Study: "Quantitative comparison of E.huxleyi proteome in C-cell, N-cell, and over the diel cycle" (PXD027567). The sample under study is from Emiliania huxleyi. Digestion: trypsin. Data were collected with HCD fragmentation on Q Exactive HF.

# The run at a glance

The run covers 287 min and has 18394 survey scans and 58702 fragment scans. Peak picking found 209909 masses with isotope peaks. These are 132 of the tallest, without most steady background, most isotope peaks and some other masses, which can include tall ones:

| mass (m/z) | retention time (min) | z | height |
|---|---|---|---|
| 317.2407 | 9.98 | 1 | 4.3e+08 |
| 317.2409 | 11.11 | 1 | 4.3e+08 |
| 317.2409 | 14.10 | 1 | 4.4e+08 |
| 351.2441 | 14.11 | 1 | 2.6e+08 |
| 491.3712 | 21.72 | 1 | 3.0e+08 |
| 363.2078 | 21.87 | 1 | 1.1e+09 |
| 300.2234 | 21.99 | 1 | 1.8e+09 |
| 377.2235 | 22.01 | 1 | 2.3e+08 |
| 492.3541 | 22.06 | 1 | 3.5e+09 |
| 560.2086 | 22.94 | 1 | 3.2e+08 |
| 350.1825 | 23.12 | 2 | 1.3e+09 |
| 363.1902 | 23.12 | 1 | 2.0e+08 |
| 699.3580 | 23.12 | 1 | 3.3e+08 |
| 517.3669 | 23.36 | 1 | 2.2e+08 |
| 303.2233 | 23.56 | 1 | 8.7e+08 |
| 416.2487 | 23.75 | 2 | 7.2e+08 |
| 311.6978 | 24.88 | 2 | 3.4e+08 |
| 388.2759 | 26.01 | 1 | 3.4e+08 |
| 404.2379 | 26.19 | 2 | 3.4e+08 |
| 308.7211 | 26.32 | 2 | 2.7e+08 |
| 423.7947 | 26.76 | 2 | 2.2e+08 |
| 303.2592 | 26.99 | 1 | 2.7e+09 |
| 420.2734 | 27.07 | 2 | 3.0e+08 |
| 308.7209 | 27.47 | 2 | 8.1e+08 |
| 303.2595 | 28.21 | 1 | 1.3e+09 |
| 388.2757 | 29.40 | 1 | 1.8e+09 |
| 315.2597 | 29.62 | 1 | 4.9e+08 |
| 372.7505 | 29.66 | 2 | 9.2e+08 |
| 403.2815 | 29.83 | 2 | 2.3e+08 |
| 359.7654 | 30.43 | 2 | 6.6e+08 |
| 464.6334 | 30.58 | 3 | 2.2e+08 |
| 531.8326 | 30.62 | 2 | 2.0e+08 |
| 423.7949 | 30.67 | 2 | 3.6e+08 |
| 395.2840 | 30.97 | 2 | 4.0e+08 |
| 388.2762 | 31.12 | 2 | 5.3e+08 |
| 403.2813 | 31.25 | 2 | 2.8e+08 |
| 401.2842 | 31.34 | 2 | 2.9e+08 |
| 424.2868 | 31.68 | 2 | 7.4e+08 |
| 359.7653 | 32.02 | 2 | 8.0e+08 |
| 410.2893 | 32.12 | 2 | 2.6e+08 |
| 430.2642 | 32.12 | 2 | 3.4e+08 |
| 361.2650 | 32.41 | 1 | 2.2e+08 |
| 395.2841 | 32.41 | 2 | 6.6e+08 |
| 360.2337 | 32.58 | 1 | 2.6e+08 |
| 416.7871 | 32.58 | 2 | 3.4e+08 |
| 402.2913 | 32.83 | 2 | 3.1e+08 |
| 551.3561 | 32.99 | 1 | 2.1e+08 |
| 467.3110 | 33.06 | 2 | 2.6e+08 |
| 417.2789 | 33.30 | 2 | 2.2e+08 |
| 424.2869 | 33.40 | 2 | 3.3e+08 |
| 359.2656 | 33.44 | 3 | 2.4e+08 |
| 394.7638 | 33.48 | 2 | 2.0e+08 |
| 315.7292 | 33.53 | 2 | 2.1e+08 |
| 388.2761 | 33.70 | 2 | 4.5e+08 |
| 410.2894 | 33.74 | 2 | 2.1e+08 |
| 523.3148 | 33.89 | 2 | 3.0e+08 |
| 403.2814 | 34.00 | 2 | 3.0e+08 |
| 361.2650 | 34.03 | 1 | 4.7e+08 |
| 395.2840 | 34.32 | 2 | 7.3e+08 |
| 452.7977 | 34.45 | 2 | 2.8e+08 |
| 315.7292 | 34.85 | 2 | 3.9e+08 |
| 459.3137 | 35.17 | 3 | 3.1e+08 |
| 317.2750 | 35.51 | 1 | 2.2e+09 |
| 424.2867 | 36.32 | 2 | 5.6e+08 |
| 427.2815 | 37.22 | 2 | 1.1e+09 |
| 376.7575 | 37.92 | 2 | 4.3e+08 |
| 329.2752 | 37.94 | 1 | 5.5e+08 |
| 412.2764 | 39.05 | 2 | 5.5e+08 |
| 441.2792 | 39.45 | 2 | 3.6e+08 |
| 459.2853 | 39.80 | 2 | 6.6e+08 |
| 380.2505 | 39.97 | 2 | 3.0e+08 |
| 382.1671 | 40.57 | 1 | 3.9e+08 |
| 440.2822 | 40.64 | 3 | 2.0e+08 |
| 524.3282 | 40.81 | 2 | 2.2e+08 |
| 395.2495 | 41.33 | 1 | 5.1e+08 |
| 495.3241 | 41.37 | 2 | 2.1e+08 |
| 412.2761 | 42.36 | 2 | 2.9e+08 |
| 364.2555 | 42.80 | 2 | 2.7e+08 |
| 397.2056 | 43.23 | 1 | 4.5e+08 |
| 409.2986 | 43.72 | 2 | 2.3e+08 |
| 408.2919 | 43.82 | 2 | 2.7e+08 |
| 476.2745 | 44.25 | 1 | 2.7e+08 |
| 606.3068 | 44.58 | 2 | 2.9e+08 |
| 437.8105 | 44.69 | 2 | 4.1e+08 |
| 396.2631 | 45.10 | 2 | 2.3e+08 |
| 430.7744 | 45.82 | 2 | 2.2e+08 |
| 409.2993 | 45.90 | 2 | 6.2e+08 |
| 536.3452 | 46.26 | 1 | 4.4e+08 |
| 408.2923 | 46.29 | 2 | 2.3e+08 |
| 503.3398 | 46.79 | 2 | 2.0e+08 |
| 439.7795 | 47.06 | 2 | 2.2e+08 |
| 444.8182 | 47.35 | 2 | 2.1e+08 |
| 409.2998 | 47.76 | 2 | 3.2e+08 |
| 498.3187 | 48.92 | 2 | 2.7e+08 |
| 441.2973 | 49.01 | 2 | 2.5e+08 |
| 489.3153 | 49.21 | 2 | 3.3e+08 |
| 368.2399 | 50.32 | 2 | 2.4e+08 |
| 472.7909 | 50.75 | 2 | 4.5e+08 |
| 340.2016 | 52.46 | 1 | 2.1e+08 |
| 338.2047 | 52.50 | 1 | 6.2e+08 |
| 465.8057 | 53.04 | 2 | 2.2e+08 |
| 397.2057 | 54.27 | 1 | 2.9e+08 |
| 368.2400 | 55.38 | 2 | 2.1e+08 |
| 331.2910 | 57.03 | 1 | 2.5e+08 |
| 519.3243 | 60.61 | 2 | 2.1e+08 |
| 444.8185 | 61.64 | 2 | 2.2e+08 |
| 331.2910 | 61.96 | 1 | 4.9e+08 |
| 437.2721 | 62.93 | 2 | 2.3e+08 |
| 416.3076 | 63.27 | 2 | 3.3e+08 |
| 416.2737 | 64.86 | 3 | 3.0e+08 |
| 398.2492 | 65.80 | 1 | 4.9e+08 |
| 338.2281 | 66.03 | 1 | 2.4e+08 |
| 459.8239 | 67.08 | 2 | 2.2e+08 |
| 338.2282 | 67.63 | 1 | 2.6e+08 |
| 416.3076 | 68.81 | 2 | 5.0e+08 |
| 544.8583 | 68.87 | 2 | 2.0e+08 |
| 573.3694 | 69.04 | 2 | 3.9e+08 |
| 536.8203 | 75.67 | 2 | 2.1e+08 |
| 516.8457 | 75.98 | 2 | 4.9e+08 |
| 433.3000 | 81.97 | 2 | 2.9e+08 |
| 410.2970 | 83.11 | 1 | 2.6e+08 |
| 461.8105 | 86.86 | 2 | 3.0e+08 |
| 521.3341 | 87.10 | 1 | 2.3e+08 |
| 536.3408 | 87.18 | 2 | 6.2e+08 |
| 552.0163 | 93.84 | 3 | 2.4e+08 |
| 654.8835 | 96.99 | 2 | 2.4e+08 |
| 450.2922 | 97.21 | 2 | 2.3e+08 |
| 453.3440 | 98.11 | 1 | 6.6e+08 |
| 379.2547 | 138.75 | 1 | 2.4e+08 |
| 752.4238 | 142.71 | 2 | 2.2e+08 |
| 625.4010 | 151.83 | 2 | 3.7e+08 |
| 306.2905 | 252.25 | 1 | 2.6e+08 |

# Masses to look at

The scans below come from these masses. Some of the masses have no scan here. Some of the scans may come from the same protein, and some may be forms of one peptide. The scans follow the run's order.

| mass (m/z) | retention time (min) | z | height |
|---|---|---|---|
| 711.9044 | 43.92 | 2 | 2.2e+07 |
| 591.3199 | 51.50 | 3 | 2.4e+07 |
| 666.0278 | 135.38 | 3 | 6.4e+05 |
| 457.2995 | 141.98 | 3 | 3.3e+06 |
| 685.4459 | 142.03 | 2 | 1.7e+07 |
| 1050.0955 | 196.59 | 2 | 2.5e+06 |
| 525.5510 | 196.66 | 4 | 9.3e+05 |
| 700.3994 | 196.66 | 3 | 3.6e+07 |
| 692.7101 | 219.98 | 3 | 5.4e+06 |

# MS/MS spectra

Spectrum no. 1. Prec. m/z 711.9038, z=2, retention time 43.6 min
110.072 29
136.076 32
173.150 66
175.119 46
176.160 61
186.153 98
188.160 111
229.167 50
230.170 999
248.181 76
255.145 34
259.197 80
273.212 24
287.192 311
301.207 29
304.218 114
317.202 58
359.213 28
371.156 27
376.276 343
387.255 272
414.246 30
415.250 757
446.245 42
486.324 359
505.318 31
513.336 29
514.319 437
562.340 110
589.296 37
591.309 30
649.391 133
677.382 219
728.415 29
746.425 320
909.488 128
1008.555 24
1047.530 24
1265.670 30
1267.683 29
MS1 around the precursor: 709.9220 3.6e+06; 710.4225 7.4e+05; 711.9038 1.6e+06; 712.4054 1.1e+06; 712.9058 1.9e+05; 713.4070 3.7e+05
Suggested sequence: (tmt)-GQVYPSGEK(tmt) (prob. 0.99)
From: Cytochrome f (petA, Q4G3D7)
What each peak is: {"y1 +K(tmt)": 376.276, "y2 +E": 505.318, "y3 +G": 562.340, "y5 +PS": 746.425, "y6 +Y": 909.488, "y7 +V": 1008.555, "b1 +(tmt)-G": 287.192, "b2 +Q": 415.250, "b3 +V": 514.319, "b4 +Y": 677.382, "b8": 1047.530, "y5-18": 728.415, "y6-18(2+)": 446.245, "a1": 259.197, "a2": 387.255, "a3": 486.324, "a4": 649.391, "internal PSGE": 371.156, "imm(Y)": 136.076, "tag ion": 230.170}

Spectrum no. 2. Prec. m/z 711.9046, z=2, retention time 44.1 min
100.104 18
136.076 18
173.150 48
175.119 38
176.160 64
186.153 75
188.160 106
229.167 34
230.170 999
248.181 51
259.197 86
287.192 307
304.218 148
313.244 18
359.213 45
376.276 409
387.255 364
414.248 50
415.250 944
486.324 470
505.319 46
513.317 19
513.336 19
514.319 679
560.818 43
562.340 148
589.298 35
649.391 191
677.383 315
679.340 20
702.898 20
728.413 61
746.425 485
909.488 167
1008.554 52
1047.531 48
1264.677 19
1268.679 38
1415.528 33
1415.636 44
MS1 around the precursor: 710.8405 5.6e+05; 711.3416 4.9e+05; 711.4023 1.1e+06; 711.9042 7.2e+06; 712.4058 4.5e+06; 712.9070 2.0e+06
The same precursor as scan 1. Recurring here: that scan's b4, b8, y1, y2, y3, y5, y6 and y7.
Suggested sequence: (tmt)-GQVYPSGEK(tmt) (prob. 0.99)
From: Cytochrome f (petA, Q4G3D7)
What each peak is: {"y1 +K(tmt)": 376.276, "y2 +E": 505.319, "y3 +G": 562.340, "y5 +PS": 746.425, "y6 +Y": 909.488, "y7 +V": 1008.554, "b1 +(tmt)-G": 287.192, "b2 +Q": 415.250, "b3 +V": 514.319, "b4 +Y": 677.383, "b8": 1047.531, "y5-18": 728.413, "a1": 259.197, "a2": 387.255, "a3": 486.324, "a4": 649.391, "p-18(2+)": 702.898, "imm(Y)": 136.076, "tag ion": 230.170}

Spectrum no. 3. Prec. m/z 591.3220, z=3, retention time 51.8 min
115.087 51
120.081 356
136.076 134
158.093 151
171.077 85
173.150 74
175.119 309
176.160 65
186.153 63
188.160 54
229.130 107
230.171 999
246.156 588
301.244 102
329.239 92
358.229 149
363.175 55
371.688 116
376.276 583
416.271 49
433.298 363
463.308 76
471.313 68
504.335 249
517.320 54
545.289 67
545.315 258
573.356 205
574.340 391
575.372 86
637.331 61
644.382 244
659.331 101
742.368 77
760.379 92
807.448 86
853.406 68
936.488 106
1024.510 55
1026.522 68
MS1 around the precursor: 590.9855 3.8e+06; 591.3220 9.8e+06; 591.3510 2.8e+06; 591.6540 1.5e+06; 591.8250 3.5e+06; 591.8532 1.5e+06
Suggested sequence: (tmt)-SNNNTFTSTAAGK(tmt) at M+1 (prob. 0.99)
From: Cytochrome f (petA, Q4G3D7)
What each peak is: {"y1 +K(tmt)": 376.276, "y2 +G": 433.298, "y3 +A": 504.335, "y4 +A": 575.372, "b3 +(tmt)-SNN": 545.289, "b4 +N": 659.331, "b5 +T": 760.379, "y2-17": 416.271, "b5-18": 742.368, "imm(F)": 120.081, "tag ion": 230.171}

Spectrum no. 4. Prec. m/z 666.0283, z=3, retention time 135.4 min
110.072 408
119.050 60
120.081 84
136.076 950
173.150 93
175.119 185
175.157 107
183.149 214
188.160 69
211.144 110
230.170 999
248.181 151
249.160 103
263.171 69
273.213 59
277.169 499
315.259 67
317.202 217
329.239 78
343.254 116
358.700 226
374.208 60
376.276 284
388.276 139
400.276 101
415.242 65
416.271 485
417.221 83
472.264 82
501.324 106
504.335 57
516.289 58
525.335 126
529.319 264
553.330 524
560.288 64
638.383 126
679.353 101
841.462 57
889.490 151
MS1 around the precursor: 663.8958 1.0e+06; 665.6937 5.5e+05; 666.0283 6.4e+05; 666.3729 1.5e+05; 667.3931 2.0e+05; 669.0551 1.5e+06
Suggested sequence: (tmt)-SVHYLNYPIYVGANR at M+1 (prob. 0.99)
From: Cytochrome f (petA, Q4G3D7)
What each peak is: {"y1 +R": 175.119, "y4 +GAN": 417.221, "y5 +V": 516.289, "y6 +Y": 679.353, "y8 +PI": 889.490, "b1 +(tmt)-S": 317.202, "b2 +V": 416.271, "b3 +H": 553.330, "b3(2+)": 277.169, "b4(2+) +Y": 358.700, "b5(2+) +L": 415.242, "b6(2+) +N": 472.264, "a2": 388.276, "a3": 525.335, "internal PI-28": 183.149, "internal PI": 211.144, "internal YPI": 374.208, "imm(H)": 110.072, "imm(Y)": 136.076, "tag ion": 230.170}

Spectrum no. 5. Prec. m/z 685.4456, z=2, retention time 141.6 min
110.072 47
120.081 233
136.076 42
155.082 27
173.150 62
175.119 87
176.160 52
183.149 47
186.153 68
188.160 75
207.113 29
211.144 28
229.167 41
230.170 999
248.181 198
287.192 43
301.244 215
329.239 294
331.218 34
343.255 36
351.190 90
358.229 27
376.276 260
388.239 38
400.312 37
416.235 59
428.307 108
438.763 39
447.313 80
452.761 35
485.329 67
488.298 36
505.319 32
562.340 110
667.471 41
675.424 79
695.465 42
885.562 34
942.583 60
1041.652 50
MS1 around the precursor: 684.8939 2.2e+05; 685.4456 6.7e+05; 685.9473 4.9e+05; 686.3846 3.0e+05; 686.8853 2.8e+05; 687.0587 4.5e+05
Suggested sequence: (tmt)-VVGPILGEK(tmt) (prob. 0.99)
From: Cytochrome f (petA, Q4G3D7)
What each peak is: {"y1 +K(tmt)": 376.276, "y2 +E": 505.319, "y3 +G": 562.340, "y4 +L": 675.424, "y6 +PI": 885.562, "y7 +G": 942.583, "y8 +V": 1041.652, "b1 +(tmt)-V": 329.239, "b2 +V": 428.307, "b3 +G": 485.329, "b5 +PI": 695.465, "a1": 301.244, "a2": 400.312, "a5": 667.471, "tag ion": 230.170}

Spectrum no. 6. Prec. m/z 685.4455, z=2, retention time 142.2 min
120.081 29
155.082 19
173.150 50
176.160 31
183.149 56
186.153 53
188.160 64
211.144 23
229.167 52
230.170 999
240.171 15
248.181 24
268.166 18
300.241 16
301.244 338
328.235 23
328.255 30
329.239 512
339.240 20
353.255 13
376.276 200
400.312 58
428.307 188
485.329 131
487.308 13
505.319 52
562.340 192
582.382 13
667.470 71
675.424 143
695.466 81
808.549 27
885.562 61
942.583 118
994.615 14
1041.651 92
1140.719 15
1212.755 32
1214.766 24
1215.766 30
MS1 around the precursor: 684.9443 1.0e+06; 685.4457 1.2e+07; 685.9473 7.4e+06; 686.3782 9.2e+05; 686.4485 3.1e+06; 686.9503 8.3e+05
Same precursor as scan 5. Recurring here: that scan's b5, y1, y2, y3, y4, y6, y7 and y8.
Suggested sequence: (tmt)-VVGPILGEK(tmt) (prob. 0.99)
From: Cytochrome f (petA, Q4G3D7)
What each peak is: {"y1 +K(tmt)": 376.276, "y2 +E": 505.319, "y3 +G": 562.340, "y4 +L": 675.424, "y6 +PI": 885.562, "y7 +G": 942.583, "y8 +V": 1041.651, "b1 +(tmt)-V": 329.239, "b2 +V": 428.307, "b3 +G": 485.329, "b4 +P": 582.382, "b5 +I": 695.466, "b6 +L": 808.549, "b8 +GE": 994.615, "y2-18": 487.308, "a1": 301.244, "a2": 400.312, "a5": 667.470, "internal GP": 155.082, "internal PI-28": 183.149, "internal PI": 211.144, "internal GPI": 268.166, "tag ion": 230.170}

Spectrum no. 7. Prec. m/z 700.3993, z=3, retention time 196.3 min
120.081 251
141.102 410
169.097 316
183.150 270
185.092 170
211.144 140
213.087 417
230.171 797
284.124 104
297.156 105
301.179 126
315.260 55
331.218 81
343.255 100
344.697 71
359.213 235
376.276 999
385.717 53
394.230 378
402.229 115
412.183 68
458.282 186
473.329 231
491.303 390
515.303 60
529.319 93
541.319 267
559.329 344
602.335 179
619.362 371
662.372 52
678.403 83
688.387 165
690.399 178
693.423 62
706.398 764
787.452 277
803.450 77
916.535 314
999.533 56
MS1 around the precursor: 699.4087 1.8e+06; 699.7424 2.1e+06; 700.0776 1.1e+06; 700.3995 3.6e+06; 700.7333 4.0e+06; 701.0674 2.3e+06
Suggested sequence: (tmt)-EVTFPILAPDPAQDK(tmt) (prob. 0.99)
From: Cytochrome f (petA, Q4G3D7)
What each peak is: {"y1 +K(tmt)": 376.276, "y2 +D": 491.303, "y3 +Q": 619.362, "y4 +A": 690.399, "y5 +P": 787.452, "y5(2+)": 394.230, "y7 +PD": 999.533, "b1 +(tmt)-E": 359.213, "b2 +V": 458.282, "b3 +T": 559.329, "b4 +F": 706.398, "b5 +P": 803.450, "b6 +I": 916.535, "y3-17": 602.335, "y3-18(2+)": 301.179, "y5-17(2+)": 385.717, "b3-18": 541.319, "b4-18": 688.387, "a1": 331.218, "a4": 678.403, "internal AP-28": 141.102, "internal AP": 169.097, "internal PI-28": 183.150, "internal PD-28": 185.092, "internal PI": 211.144, "internal PD": 213.087, "internal APD": 284.124, "internal PAQ": 297.156, "internal DPAQ": 412.183, "imm(F)": 120.081, "tag ion": 230.171}

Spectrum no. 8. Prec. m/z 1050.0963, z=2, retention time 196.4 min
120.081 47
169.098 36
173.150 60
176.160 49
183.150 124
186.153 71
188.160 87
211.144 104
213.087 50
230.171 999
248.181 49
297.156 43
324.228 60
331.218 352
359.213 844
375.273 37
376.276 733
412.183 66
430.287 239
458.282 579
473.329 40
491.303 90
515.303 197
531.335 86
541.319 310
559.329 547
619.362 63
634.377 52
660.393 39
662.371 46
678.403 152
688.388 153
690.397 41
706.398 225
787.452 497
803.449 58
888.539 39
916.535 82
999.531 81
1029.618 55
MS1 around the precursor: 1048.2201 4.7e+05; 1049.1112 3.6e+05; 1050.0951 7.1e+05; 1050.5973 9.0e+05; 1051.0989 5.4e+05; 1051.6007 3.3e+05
Same neutral mass as scan 7, at another charge and at about the same time. The peaks in common include that scan's b5, b6, y1, y2, y3, y4, y5 and y7.
Suggested sequence: (tmt)-EVTFPILAPDPAQDK(tmt) (prob. 0.99)
From: Cytochrome f (petA, Q4G3D7)
What each peak is: {"y1 +K(tmt)": 376.276, "y2 +D": 491.303, "y3 +Q": 619.362, "y4 +A": 690.397, "y5 +P": 787.452, "y7 +PD": 999.531, "b1 +(tmt)-E": 359.213, "b2 +V": 458.282, "b3 +T": 559.329, "b4 +F": 706.398, "b5 +P": 803.449, "b6 +I": 916.535, "b7 +L": 1029.618, "b3-18": 541.319, "b4-18": 688.388, "a1": 331.218, "a2": 430.287, "a3": 531.335, "a4": 678.403, "a6": 888.539, "internal AP": 169.098, "internal PI-28": 183.150, "internal PI": 211.144, "internal PD": 213.087, "internal PAQ": 297.156, "internal PIL": 324.228, "internal DPAQ": 412.183, "imm(F)": 120.081, "tag ion": 230.171}

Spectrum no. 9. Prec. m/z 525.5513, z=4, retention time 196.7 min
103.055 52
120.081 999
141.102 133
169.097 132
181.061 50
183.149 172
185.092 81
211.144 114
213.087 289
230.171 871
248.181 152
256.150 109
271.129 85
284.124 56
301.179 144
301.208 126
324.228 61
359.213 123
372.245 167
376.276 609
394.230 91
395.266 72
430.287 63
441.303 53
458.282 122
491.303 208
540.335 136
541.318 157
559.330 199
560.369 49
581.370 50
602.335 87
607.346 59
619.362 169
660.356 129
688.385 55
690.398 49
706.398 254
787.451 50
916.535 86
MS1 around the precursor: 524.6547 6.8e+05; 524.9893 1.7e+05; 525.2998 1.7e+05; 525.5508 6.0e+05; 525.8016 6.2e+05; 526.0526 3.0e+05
Same neutral mass as scan 7, at another charge and at about the same time. Recurring here: that scan's b4, b6, y1, y2, y3, y4, y5 and y5(2+).
Suggested sequence: (tmt)-EVTFPILAPDPAQDK(tmt) (prob. 0.99)
From: Cytochrome f (petA, Q4G3D7)
What each peak is: {"y1 +K(tmt)": 376.276, "y2 +D": 491.303, "y3 +Q": 619.362, "y4 +A": 690.398, "y5 +P": 787.451, "y5(2+)": 394.230, "b1 +(tmt)-E": 359.213, "b2 +V": 458.282, "b3 +T": 559.330, "b4 +F": 706.398, "b6 +PI": 916.535, "y3-17": 602.335, "y3-18(2+)": 301.179, "b3-18": 541.318, "b4-18": 688.385, "a2": 430.287, "internal AP-28": 141.102, "internal AP": 169.097, "internal PI-28": 183.149, "internal PD-28": 185.092, "internal PI": 211.144, "internal PD": 213.087, "internal APD": 284.124, "internal PIL": 324.228, "internal PILA": 395.266, "internal PILAPD": 607.346, "imm(F)": 120.081, "tag ion": 230.171}

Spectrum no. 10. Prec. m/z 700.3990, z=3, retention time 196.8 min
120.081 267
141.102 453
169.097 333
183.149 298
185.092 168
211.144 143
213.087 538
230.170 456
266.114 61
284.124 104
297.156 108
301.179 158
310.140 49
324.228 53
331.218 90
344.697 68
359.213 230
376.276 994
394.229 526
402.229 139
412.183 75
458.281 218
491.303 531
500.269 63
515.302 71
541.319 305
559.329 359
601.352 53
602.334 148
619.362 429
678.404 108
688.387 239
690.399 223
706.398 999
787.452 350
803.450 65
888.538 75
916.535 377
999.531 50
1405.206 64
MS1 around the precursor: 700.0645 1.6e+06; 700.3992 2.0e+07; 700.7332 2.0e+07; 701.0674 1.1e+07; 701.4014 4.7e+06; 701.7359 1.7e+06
The same precursor as scan 7. Shared peaks include scan 7's b6, y1, y2, y3, y4, y5, y5(2+) and y7.
Suggested sequence: (tmt)-EVTFPILAPDPAQDK(tmt) (prob. 0.99)
From: Cytochrome f (petA, Q4G3D7)
What each peak is: {"y1 +K(tmt)": 376.276, "y2 +D": 491.303, "y3 +Q": 619.362, "y4 +A": 690.399, "y5 +P": 787.452, "y5(2+)": 394.229, "y7 +PD": 999.531, "y7(2+)": 500.269, "b1 +(tmt)-E": 359.213, "b2 +V": 458.281, "b3 +T": 559.329, "b4 +F": 706.398, "b5 +P": 803.450, "b6 +I": 916.535, "y3-18": 601.352, "y3-17": 602.334, "y3-18(2+)": 301.179, "b3-18": 541.319, "b4-18": 688.387, "a1": 331.218, "a4": 678.404, "a6": 888.538, "internal AP-28": 141.102, "internal AP": 169.097, "internal PI-28": 183.149, "internal PD-28": 185.092, "internal PI": 211.144, "internal PD": 213.087, "internal APD": 284.124, "internal PAQ": 297.156, "internal PDP": 310.140, "internal PIL": 324.228, "internal DPAQ": 412.183, "imm(F)": 120.081, "tag ion": 230.170}

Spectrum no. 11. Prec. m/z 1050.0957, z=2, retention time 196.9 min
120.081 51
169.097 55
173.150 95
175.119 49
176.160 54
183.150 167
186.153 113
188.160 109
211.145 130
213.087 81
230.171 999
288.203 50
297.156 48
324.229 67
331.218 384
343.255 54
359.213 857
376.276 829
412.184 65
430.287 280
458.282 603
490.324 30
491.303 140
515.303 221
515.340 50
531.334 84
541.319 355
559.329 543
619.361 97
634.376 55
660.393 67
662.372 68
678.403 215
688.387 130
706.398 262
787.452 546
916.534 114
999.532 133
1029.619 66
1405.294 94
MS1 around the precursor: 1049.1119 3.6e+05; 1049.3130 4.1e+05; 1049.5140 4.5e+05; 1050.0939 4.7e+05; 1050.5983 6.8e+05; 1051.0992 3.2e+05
Same neutral mass as scan 9, in a different charge state and at about the same time. The peaks in common include that scan's b2, b3, b4, b6, y1, y2, y3 and y5.
Suggested sequence: (tmt)-EVTFPILAPDPAQDK(tmt) (prob. 0.99)
From: Cytochrome f (petA, Q4G3D7)
What each peak is: {"y1 +K(tmt)": 376.276, "y2 +D": 491.303, "y3 +Q": 619.361, "y5 +PA": 787.452, "y7 +PD": 999.532, "b1 +(tmt)-E": 359.213, "b2 +V": 458.282, "b3 +T": 559.329, "b4 +F": 706.398, "b6 +PI": 916.534, "b7 +L": 1029.619, "b3-18": 541.319, "b4-18": 688.387, "a1": 331.218, "a2": 430.287, "a3": 531.334, "a4": 678.403, "internal AP": 169.097, "internal PI-28": 183.150, "internal PI": 211.145, "internal PD": 213.087, "internal PAQ": 297.156, "internal PIL": 324.229, "internal DPAQ": 412.184, "imm(F)": 120.081, "tag ion": 230.171}

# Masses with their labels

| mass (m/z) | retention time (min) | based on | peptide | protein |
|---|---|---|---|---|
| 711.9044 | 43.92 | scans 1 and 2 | (tmt)-GQVYPSGEK(tmt) | petA |
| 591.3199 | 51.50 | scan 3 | (tmt)-SNNNTFTSTAAGK(tmt) at M+1 | petA |
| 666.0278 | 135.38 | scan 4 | (tmt)-SVHYLNYPIYVGANR at M+1 | petA |
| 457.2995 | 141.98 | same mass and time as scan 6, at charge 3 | (tmt)-VVGPILGEK(tmt) | petA |
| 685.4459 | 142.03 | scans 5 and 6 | (tmt)-VVGPILGEK(tmt) | petA |
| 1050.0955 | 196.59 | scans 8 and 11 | (tmt)-EVTFPILAPDPAQDK(tmt) | petA |
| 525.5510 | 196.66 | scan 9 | (tmt)-EVTFPILAPDPAQDK(tmt) | petA |
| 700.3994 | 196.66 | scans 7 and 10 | (tmt)-EVTFPILAPDPAQDK(tmt) | petA |
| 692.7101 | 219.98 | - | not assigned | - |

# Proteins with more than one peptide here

- Scans 1, 2, 3, 4, 5, 6, 7, 8, 9, 10 and 11: 5 peptides of Cytochrome f (petA, Q4G3D7). These scans cover residues 142-150, 153-182 and 185-206 of its 312 residues.